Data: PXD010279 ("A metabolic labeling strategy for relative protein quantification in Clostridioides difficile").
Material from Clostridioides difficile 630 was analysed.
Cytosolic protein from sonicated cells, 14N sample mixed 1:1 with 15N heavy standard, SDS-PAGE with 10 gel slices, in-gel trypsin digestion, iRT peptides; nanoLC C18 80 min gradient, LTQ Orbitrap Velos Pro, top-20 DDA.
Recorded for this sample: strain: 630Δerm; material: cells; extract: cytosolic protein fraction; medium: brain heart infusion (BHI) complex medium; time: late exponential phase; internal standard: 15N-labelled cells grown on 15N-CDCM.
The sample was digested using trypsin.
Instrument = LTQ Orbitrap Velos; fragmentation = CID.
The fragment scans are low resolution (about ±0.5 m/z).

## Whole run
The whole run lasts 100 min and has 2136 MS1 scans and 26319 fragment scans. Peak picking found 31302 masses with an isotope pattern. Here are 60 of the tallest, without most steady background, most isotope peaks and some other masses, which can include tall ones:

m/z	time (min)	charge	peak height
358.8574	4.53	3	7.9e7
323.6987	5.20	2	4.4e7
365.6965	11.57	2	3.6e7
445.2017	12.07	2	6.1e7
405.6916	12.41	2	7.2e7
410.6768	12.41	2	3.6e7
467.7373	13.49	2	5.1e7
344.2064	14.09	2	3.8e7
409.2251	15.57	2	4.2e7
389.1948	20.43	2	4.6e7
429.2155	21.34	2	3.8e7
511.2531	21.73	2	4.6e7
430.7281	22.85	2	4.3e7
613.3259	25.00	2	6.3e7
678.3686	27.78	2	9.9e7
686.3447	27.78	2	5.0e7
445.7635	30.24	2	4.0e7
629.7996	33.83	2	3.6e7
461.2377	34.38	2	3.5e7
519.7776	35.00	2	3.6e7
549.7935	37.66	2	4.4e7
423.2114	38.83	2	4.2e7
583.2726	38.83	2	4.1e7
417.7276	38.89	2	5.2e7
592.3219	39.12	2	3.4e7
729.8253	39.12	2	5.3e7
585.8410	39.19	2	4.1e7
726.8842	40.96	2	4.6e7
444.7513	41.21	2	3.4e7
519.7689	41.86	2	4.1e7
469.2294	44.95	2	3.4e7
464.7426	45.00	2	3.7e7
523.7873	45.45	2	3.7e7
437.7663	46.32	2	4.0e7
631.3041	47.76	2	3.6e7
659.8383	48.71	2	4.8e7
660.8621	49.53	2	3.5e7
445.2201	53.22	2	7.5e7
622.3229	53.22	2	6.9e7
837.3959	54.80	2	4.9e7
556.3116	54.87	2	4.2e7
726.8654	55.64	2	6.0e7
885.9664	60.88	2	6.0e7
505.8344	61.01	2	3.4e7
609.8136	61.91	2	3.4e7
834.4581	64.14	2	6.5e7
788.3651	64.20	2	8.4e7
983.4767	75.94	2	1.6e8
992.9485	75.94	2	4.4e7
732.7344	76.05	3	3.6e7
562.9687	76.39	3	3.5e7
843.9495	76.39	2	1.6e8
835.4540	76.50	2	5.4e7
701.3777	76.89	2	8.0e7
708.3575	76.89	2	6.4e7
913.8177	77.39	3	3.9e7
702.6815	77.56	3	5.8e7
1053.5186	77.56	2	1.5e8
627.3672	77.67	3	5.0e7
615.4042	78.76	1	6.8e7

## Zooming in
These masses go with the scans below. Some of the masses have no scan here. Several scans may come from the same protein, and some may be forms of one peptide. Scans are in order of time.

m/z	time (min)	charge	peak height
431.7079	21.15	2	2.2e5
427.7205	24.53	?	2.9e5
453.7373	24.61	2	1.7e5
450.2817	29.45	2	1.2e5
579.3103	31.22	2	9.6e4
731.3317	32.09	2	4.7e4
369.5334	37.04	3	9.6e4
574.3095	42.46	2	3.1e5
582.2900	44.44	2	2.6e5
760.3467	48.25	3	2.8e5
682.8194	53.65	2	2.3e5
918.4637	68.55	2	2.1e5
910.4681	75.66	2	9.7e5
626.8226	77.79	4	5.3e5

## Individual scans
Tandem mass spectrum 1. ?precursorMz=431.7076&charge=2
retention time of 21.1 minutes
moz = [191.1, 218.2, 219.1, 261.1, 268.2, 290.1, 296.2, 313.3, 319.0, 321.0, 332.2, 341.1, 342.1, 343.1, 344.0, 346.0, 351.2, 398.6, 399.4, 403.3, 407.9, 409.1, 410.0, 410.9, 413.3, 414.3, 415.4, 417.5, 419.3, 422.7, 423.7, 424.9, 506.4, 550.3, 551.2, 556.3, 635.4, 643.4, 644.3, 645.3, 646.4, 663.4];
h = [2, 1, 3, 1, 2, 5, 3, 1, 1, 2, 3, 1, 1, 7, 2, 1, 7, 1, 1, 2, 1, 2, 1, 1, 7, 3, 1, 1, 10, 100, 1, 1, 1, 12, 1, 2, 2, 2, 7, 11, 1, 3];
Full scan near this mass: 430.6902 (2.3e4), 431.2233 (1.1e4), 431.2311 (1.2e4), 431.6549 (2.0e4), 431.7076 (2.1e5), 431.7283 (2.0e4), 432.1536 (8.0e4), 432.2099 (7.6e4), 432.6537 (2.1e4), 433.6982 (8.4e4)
Proposed peptide: QAIMEDR
ID confidence: 98%
Protein: Queuine tRNA-ribosyltransferase (tgt, Q183P1)
Annotated peaks:
ion	m/z
y2	290.1
y3	419.3
y4	550.3
y5	663.4
y5(2+)	332.2
y5-H2O	645.3
b3-NH3	296.2
b5-NH3	556.3
precursor-H2O(2+)	422.7
y4 13C	551.2

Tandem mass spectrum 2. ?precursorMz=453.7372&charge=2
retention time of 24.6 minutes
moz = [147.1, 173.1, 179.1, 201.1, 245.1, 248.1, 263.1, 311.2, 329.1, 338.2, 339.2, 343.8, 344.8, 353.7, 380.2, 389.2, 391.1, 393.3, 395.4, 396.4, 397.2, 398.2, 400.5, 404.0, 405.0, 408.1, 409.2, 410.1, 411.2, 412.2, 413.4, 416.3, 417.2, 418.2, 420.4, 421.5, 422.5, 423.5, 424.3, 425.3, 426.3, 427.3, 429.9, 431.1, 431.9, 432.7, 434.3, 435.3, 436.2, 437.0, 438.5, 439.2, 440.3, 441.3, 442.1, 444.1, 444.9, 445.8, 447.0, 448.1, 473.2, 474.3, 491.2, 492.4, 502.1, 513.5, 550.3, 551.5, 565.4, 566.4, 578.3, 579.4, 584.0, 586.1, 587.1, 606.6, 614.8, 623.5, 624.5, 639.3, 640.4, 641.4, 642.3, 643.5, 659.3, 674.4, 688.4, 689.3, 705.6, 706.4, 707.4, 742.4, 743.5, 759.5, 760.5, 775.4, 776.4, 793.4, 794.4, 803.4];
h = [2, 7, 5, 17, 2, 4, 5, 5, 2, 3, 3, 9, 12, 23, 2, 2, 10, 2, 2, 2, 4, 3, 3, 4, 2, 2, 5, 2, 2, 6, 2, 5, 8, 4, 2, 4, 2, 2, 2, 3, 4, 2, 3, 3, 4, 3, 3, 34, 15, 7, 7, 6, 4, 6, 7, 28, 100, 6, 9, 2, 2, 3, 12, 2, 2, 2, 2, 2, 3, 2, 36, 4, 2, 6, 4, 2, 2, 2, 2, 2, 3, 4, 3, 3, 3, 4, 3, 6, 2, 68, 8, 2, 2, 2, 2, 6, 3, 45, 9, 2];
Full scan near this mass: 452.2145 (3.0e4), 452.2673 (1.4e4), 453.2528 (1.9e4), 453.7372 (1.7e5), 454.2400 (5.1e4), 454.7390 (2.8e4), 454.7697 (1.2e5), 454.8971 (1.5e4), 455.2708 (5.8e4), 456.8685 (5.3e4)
Proposed peptide: ISQSGWTK
ID confidence: 99%
Protein: Cell surface protein cwp10 (cwp10, Q183N2)
Annotated peaks:
ion	m/z
y1	147.1
y2	248.1
y3	434.3
y4	491.2
y5	578.3
y6	706.4
y6(2+)	353.7
y7	793.4
b2	201.1
b3	329.1
b6	659.3
y3-NH3	417.2
y4-NH3	474.3
y6-H2O	688.4
y6-NH3	689.3
y6-H2O(2+)	344.8
y7-H2O	775.4
b3-H2O	311.2
b7-H2O	742.4
precursor-H2O(2+)	444.9
y4 13C	492.4
y5 13C	579.4
y6 13C	707.4
y7 13C	794.4

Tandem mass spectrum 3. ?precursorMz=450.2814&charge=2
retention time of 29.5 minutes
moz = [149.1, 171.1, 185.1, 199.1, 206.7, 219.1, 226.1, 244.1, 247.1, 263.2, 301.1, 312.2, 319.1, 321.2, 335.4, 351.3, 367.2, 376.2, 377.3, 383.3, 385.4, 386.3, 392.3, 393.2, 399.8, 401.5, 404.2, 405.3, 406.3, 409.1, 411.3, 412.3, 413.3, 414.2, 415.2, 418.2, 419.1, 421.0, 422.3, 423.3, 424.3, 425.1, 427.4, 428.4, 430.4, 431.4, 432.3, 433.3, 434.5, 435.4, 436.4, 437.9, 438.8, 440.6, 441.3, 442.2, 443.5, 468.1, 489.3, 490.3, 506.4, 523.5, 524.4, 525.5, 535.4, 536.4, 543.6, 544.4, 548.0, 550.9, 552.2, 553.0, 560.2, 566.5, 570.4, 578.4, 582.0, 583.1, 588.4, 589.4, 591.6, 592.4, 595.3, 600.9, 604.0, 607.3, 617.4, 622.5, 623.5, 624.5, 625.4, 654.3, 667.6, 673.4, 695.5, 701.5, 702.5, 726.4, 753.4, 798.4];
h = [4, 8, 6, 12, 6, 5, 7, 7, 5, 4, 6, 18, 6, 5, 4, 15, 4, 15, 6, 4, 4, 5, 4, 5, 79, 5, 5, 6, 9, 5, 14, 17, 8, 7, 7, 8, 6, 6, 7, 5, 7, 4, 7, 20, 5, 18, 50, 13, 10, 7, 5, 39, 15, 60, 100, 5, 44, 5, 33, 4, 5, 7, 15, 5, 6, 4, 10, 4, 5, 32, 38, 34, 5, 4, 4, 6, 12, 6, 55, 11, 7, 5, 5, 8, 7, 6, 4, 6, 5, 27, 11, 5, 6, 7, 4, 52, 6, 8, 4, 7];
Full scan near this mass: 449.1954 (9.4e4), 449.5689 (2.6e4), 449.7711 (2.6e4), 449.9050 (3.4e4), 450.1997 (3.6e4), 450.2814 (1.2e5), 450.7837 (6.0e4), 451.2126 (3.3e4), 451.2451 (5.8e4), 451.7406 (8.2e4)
Proposed peptide: TPIVLTQK
ID confidence: 99%
Protein: Cell surface protein cwp10 (cwp10, Q183N2)
Annotated peaks:
ion	m/z
y3	376.2
y4	489.3
y5	588.4
y6	701.5
y6(2+)	351.3
y7(2+)	399.8
b2	199.1
b3	312.2
b4	411.3
b5	524.4
b6	625.4
b7	753.4
b4-H2O	393.2
b5-H2O	506.4
a2	171.1
precursor-H2O(2+)	441.3
y4 13C	490.3
b5 13C	525.5
y5 13C	589.4
y6 13C	702.5

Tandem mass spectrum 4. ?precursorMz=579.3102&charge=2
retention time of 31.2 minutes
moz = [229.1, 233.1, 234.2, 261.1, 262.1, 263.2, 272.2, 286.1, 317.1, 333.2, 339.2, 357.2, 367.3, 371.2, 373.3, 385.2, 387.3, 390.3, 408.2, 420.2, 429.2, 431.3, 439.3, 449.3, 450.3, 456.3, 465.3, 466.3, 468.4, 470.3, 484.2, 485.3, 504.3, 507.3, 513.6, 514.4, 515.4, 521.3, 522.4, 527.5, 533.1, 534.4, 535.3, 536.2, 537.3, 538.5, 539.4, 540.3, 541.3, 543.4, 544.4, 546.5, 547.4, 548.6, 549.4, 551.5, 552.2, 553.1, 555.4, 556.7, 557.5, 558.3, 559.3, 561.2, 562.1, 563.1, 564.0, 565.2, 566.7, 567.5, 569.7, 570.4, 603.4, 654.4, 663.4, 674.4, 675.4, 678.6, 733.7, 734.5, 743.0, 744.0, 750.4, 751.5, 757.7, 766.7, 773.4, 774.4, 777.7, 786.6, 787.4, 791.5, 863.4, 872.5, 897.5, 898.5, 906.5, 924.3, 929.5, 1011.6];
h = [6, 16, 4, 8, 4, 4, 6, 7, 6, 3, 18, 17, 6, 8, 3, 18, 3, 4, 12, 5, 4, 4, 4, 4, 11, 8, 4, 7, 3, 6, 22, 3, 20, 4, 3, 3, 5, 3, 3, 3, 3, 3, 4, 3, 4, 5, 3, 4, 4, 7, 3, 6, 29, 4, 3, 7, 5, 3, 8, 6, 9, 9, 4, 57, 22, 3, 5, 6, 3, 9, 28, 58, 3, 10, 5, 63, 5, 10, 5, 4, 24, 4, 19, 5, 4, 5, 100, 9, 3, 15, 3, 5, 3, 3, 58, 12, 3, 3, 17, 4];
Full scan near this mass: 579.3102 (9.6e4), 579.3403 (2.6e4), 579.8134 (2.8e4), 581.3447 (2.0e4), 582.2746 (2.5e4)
Proposed peptide: LDGVVVANQDK
ID confidence: 98%
Protein: Cell surface protein cwp10 (cwp10, Q183N2)
Annotated peaks:
ion	m/z
y2	262.1
y3	390.3
y4	504.3
y6	674.4
y7	773.4
y8	872.5
y9	929.5
b2	229.1
b3	286.1
b4	385.2
b5	484.2
b7	654.4
b10	1011.6
b4-H2O	367.3
b5-H2O	466.3
b8-H2O	750.4
a4	357.2
precursor-H2O(2+)	570.4
b5 13C	485.3
y6 13C	675.4
y7 13C	774.4

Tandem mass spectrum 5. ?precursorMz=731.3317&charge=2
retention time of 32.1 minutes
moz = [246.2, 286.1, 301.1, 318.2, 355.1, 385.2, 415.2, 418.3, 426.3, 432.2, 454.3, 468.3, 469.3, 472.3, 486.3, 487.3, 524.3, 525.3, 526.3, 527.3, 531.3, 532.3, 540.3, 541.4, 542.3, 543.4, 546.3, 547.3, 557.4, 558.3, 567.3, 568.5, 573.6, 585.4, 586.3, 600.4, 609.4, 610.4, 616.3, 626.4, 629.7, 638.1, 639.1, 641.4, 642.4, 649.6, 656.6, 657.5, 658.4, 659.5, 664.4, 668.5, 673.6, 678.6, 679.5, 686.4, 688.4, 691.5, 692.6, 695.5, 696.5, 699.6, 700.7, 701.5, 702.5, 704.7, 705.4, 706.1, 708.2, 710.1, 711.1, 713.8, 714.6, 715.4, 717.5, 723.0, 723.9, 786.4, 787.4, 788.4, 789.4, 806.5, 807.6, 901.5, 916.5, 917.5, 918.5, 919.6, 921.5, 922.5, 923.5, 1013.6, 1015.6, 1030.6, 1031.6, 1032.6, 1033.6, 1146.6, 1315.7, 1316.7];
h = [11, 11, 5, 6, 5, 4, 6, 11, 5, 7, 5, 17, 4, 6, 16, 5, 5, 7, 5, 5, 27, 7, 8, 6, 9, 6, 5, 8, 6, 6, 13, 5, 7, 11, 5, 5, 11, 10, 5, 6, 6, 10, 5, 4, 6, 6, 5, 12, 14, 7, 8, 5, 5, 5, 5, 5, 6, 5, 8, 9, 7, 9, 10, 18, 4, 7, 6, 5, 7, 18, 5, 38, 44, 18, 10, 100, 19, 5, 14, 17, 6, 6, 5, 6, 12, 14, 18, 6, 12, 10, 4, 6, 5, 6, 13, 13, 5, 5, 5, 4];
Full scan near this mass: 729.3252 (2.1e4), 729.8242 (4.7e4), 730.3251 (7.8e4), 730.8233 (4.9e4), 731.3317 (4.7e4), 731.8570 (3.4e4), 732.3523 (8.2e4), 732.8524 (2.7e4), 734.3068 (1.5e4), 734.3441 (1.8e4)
Proposed peptide: unassigned

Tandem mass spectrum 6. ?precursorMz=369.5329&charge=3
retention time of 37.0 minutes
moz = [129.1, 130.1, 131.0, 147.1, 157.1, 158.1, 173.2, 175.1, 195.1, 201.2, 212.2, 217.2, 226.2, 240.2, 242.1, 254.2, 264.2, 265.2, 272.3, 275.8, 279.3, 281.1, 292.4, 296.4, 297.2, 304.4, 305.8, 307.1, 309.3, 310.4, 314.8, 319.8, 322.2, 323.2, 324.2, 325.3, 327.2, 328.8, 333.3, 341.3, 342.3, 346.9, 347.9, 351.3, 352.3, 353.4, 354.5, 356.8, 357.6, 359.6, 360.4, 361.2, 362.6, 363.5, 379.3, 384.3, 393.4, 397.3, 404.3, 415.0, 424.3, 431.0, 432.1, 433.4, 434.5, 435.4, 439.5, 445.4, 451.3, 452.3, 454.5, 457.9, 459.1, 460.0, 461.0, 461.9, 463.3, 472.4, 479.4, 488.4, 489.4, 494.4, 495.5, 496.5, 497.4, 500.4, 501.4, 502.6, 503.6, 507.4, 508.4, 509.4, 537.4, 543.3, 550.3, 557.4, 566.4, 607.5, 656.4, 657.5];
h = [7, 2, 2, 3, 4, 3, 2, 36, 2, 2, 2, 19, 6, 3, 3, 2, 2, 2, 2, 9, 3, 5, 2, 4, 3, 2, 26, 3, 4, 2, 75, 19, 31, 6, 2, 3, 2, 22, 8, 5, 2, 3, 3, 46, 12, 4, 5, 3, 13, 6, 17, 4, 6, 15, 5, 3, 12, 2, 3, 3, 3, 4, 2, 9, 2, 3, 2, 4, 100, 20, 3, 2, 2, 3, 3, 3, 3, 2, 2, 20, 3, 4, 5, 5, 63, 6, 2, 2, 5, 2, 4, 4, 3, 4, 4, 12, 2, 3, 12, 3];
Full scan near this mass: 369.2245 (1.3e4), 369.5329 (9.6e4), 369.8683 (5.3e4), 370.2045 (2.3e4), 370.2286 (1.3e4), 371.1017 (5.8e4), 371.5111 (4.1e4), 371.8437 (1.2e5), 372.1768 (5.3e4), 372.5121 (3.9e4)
Proposed peptide: IKEEGVEFR
ID confidence: 99%
Protein: Queuine tRNA-ribosyltransferase (tgt, Q183P1)
Annotated peaks:
ion	m/z
y1	175.1
y2	322.2
y3	451.3
y4	550.3
y4(2+)	275.8
y7(2+)	433.4
y8(2+)	497.4
b5	557.4
b6	656.4
b6(2+)	328.8
b7(2+)	393.4
y8-H2O(2+)	488.4
b6-H2O(2+)	319.8
y3 13C	452.3
b6 13C	657.5

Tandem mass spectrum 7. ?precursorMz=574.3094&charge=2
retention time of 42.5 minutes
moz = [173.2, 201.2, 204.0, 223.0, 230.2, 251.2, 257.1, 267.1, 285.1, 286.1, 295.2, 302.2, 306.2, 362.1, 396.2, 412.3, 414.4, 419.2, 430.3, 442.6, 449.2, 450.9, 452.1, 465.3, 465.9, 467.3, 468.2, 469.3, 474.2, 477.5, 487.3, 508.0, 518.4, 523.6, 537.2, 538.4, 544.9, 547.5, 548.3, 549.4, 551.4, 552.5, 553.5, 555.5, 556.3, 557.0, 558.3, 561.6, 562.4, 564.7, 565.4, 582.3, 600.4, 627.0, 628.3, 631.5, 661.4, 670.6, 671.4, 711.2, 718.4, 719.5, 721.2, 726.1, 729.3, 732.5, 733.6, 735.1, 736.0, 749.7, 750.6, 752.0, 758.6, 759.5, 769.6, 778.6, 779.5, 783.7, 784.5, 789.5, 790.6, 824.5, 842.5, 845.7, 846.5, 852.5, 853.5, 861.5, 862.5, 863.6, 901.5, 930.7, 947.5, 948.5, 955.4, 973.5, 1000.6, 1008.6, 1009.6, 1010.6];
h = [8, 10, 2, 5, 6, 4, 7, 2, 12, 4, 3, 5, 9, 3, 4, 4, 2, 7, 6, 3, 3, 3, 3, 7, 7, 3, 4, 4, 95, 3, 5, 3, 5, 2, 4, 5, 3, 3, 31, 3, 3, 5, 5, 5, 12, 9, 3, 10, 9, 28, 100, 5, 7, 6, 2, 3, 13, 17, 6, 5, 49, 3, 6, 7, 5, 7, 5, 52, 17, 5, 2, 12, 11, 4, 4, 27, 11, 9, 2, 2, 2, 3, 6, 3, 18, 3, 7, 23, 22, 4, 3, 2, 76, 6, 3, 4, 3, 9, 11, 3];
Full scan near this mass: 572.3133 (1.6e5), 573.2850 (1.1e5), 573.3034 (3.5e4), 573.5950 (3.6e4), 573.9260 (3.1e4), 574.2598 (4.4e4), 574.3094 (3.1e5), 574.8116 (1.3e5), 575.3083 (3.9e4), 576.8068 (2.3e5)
Proposed peptide: TVTQGIEIMR
ID confidence: 99%
Protein: Quaternary amine transport ATP-binding protein (opuCA, Q18A90)
Annotated peaks:
ion	m/z
y2	306.2
y3	419.2
y4	548.3
y5	661.4
y6	718.4
y7	846.5
y8	947.5
y8(2+)	474.2
b2	201.2
b3	302.2
b4	430.3
b5	487.3
b6	600.4
b8	842.5
b9	973.5
b3-NH3	285.1
b4-H2O	412.3
b5-H2O	469.3
b6-H2O	582.3
b8-H2O	824.5
a2	173.2
precursor-H2O(2+)	565.4
y4 13C	549.4
y6 13C	719.5
y8 13C	948.5

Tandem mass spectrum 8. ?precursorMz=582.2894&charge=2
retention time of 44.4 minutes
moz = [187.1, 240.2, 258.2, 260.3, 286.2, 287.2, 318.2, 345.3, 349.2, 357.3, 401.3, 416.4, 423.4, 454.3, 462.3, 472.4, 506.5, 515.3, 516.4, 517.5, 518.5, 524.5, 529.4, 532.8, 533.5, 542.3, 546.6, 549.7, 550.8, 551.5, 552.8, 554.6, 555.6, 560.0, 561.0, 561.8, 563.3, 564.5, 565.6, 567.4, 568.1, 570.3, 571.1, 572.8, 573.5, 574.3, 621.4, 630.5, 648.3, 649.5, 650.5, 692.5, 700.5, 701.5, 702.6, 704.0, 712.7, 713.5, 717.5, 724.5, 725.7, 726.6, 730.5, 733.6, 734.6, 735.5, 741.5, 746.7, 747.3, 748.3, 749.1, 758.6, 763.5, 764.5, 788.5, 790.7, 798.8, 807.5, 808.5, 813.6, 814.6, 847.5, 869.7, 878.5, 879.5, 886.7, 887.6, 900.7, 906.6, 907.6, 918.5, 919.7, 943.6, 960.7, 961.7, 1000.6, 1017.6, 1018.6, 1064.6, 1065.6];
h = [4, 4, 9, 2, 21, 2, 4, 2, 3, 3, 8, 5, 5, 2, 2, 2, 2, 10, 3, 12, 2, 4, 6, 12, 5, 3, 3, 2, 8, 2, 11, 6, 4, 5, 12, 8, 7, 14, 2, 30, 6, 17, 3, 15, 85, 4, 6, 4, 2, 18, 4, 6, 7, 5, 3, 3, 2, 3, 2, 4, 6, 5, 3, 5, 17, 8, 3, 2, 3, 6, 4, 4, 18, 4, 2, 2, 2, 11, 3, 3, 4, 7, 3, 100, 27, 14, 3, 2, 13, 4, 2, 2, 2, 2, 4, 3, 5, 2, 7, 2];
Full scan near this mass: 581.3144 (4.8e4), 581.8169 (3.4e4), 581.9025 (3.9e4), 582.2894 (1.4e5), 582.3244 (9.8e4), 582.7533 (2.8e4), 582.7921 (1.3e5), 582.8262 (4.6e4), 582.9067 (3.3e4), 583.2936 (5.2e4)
Proposed peptide: VWDNPEYIK
ID confidence: 99%
Protein: Quaternary amine transport ATP-binding protein (opuCA, Q18A90)
Annotated peaks:
ion	m/z
y2	260.3
y3	423.4
y5	649.5
y6	763.5
y7	878.5
y8	1064.6
y8(2+)	532.8
b2	286.2
b3	401.3
b4	515.3
b8	1017.6
b8-NH3	1000.6
a2	258.2
precursor-H2O(2+)	573.5
b4 13C	516.4
y5 13C	650.5
y6 13C	764.5
y7 13C	879.5
b8 13C	1018.6
y8 13C	1065.6

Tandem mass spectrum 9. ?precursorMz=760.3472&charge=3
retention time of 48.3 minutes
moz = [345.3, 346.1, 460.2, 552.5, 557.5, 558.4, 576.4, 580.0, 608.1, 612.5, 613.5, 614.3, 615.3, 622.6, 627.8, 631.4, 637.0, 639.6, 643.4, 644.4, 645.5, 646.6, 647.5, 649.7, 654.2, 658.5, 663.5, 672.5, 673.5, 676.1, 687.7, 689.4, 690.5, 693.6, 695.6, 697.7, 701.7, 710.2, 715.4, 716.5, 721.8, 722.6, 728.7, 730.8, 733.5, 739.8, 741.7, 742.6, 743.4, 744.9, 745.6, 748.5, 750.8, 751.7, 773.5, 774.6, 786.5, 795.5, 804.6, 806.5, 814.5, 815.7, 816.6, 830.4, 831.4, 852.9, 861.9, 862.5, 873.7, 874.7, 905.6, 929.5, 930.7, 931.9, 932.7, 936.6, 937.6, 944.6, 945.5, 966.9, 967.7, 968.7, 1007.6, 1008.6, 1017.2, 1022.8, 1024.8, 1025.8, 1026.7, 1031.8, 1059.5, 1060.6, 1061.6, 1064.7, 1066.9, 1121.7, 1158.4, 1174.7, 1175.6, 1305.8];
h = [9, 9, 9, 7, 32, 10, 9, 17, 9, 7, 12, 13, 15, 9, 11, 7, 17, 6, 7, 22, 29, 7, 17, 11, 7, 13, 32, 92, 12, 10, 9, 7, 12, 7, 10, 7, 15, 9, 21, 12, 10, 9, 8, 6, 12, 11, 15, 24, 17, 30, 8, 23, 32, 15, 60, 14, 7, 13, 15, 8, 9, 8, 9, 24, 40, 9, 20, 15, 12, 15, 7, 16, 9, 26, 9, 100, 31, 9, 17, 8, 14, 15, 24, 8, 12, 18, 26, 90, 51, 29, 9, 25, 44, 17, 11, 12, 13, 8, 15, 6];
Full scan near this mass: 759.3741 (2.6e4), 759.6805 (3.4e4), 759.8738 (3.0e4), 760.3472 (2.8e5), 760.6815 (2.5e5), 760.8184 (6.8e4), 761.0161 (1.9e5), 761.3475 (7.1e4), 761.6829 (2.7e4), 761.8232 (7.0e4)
Proposed peptide: VGGKEDDLDGGDGGAYTDPLEAK
ID confidence: 99%
Protein: Tagatose-bisphosphate aldolase (CD630_30740, Q184R0)
Annotated peaks:
ion	m/z
y5	557.5
y6	672.5
y7	773.5
y8	936.6
y9	1007.6
y10	1064.7
y11	1121.7
y13(2+)	647.5
y14(2+)	676.1
y15(2+)	733.5
y20(3+)	689.4
b8	814.5
b9	929.5
b12(2+)	580.0
b14(2+)	637.0
b17(2+)	804.6
b18(2+)	861.9
b21(2+)	1031.8
y11-H2O(2+)	552.5
b15-H2O(2+)	663.5
a8	786.5
y5 13C	558.4
y6 13C	673.5
y7 13C	774.6
y8 13C	937.6
y9 13C	1008.6

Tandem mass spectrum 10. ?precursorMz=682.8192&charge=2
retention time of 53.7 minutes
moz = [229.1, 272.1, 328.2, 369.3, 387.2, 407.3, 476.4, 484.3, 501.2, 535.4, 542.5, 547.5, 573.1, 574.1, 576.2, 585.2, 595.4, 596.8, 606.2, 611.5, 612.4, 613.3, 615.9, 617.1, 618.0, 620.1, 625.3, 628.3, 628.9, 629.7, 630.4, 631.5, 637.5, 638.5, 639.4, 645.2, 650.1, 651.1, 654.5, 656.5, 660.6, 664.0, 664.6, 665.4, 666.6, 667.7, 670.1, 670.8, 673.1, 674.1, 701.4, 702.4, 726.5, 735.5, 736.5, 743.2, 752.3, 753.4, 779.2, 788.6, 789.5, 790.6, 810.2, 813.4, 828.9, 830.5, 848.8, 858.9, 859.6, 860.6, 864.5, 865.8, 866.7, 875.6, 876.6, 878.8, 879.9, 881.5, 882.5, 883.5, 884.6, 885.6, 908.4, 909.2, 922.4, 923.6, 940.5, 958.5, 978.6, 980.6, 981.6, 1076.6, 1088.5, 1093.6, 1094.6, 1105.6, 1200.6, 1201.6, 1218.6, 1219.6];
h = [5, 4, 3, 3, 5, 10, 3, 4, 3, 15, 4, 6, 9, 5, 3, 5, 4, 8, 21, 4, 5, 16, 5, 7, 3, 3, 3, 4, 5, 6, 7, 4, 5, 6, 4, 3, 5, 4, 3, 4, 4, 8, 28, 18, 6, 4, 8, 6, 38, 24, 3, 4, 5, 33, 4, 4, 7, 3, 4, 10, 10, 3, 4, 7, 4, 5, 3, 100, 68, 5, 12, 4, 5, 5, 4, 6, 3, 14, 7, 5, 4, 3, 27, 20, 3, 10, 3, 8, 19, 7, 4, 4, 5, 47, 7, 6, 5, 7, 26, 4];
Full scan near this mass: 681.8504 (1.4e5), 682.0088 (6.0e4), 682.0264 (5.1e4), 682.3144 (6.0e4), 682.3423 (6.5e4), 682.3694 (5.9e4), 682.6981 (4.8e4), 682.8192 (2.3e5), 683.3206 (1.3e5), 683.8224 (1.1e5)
Proposed peptide: DGVDNEAEQFIK
ID confidence: 99%
Protein: Cell surface protein cwp10 (cwp10, Q183N2)
Annotated peaks:
ion	m/z
y3	407.3
y4	535.4
y5	664.6
y6	735.5
y7	864.5
y8	978.6
y9	1093.6
b3	272.1
b4	387.2
b5	501.2
b6	630.4
b7	701.4
b8	830.5
b9	958.5
b10	1105.6
b11	1218.6
b4-H2O	369.3
b5-NH3	484.3
b6-NH3	613.3
b8-NH3	813.4
b10-NH3	1088.5
b11-H2O	1200.6
b11-NH3	1201.6
b6 13C	631.5
y6 13C	736.5
y9 13C	1094.6
b11 13C	1219.6

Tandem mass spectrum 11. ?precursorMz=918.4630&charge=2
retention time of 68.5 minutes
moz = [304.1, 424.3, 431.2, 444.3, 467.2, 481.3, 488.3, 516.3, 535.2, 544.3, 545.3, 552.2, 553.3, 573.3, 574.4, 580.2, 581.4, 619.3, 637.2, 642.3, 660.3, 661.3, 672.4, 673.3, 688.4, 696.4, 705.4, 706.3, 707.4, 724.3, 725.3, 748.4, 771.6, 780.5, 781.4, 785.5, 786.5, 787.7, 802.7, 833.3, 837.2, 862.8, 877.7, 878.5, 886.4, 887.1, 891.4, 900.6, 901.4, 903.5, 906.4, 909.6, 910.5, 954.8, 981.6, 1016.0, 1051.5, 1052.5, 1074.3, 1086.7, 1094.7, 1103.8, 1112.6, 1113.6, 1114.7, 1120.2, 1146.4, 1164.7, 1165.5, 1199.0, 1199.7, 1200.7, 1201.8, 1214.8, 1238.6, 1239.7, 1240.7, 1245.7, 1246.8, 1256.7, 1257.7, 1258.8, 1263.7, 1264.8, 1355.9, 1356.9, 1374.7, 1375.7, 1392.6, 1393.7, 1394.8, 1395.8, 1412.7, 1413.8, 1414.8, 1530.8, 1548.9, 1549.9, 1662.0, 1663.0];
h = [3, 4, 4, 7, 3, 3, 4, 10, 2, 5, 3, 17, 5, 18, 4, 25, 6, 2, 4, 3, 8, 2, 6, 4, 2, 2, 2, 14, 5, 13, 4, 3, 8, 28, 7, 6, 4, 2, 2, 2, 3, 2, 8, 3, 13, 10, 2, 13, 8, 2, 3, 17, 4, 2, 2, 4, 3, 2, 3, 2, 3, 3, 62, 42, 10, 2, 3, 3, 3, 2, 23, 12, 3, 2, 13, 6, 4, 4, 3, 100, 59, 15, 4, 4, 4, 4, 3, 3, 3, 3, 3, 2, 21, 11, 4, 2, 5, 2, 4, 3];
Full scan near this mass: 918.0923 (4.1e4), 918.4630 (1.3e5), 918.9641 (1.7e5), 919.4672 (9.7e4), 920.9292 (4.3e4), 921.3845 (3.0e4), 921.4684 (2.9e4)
Proposed peptide: YLM(ox)GVGSPDDLVEGVIR
ID confidence: 99%
Protein: Queuine tRNA-ribosyltransferase (tgt, Q183P1)
Annotated peaks:
ion	m/z
y4	444.3
y5	573.3
y6	672.4
y7	785.5
y8	900.6
y10	1112.6
y11	1199.7
y12	1256.7
y14	1412.7
y15(2+)	780.5
b3	424.3
b4	481.3
b5	580.2
b7	724.3
b10	1051.5
b12	1263.7
b13	1392.6
y12-H2O	1238.6
y14-H2O	1394.8
y15-H2O(2+)	771.6
b6-H2O	619.3
b7-H2O	706.3
b12-H2O	1245.7
b13-H2O	1374.7
b15-H2O	1530.8
a5	552.2
a7	696.4
precursor-H2O(2+)	909.6
y5 13C	574.4
b5 13C	581.4
b7-H2O 13C	707.4
b7 13C	725.3
y7 13C	786.5
b10 13C	1052.5
y10 13C	1113.6
y11 13C	1200.7
b12-H2O 13C	1246.8
y12 13C	1257.7
b12 13C	1264.8
b13 13C	1393.7
y14 13C	1413.8

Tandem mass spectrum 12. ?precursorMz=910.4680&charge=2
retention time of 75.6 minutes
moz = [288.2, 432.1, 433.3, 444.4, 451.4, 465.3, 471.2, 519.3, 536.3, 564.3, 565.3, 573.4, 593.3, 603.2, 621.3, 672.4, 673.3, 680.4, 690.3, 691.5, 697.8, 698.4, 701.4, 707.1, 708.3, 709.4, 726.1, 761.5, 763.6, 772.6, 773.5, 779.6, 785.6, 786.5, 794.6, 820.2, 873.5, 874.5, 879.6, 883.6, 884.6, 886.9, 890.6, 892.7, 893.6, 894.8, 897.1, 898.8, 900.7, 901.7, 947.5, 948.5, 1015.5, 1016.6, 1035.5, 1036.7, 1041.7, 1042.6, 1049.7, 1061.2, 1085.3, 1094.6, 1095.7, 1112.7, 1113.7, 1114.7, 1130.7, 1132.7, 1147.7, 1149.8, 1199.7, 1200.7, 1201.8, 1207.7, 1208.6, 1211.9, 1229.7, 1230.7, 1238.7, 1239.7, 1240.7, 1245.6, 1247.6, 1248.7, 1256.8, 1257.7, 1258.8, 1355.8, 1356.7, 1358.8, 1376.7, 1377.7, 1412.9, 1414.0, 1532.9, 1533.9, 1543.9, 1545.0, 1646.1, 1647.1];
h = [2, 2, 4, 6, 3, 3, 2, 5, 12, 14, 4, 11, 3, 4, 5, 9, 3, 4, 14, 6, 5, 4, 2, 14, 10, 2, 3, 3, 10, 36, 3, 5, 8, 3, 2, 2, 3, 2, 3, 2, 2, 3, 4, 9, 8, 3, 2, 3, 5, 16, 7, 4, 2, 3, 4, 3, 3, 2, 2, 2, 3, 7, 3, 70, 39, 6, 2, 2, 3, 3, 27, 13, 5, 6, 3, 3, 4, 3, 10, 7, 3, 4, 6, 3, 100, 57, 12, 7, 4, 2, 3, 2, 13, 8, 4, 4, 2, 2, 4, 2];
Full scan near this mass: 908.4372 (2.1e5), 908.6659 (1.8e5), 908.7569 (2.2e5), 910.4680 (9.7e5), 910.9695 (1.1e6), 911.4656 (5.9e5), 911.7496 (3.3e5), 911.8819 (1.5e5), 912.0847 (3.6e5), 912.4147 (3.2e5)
Compared with scan 11, this peptide measures about 15.99 Da lighter. Recurring here: scan 11's y5, y6, y7, y8, y10, y11, y12 and y14. Moved by the same mass: that scan's b4 to 465.3, b5 to 564.3, b10 to 1035.5, b12 to 1247.6, b13 to 1376.7.
Proposed peptide: YLMGVGSPDDLVEGVIR
ID confidence: 99%
Protein: Queuine tRNA-ribosyltransferase (tgt, Q183P1)
Annotated peaks:
ion	m/z
y2	288.2
y4	444.4
y5	573.4
y6	672.4
y7	785.6
y8	900.7
y9	1015.5
y10	1112.7
y11	1199.7
y12	1256.8
y13	1355.8
y14	1412.9
y14(2+)	707.1
y15	1543.9
y15(2+)	772.6
b4	465.3
b5	564.3
b10	1035.5
b12	1247.6
b13	1376.7
b15	1532.9
y8-NH3	883.6
y10-H2O	1094.6
y12-H2O	1238.7
y15-H2O(2+)	763.6
b7-H2O	690.3
b11-H2O	1130.7
b12-H2O	1229.7
b13-H2O	1358.8
a5	536.3
a6	593.3
a7	680.4
precursor-H2O(2+)	901.7
b5 13C	565.3
y6 13C	673.3
b7-H2O 13C	691.5
y7 13C	786.5
b10 13C	1036.7
y10 13C	1113.7
y11 13C	1200.7
b12-H2O 13C	1230.7
b12 13C	1248.7
y12 13C	1257.7
y13 13C	1356.7
b13 13C	1377.7
y14 13C	1414.0
b15 13C	1533.9
y15 13C	1545.0

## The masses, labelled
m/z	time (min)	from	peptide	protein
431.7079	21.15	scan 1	QAIMEDR	tgt
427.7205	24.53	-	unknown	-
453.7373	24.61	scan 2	ISQSGWTK	cwp10
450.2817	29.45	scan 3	TPIVLTQK	cwp10
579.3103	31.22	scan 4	LDGVVVANQDK	cwp10
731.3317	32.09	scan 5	unknown	-
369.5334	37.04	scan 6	IKEEGVEFR	tgt
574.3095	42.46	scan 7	TVTQGIEIMR	opuCA
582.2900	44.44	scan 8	VWDNPEYIK	opuCA
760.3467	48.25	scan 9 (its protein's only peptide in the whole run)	VGGKEDDLDGGDGGAYTDPLEAK	Tagatose-bisphosphate aldolase (Q184R0) (rests on one peptide)
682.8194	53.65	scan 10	DGVDNEAEQFIK	cwp10
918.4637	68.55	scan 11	YLM(ox)GVGSPDDLVEGVIR	tgt
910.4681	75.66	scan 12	YLMGVGSPDDLVEGVIR	tgt
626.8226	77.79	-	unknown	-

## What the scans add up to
- Scans 1, 6, 11 and 12: 3 peptides of Queuine tRNA-ribosyltransferase (tgt, Q183P1). These scans cover residues 109-117, 246-262 and 351-357 of its 373 residues.
- Scans 2, 3, 4 and 10: 4 peptides of Cell surface protein cwp10 (cwp10, Q183N2). These scans cover residues 337-344, 476-495 and 554-564 of its 626 residues.
- Scans 7 and 8: 2 peptides of Quaternary amine transport ATP-binding protein (opuCA, Q18A90). These scans cover residues 242-250 and 267-276 of its 378 residues.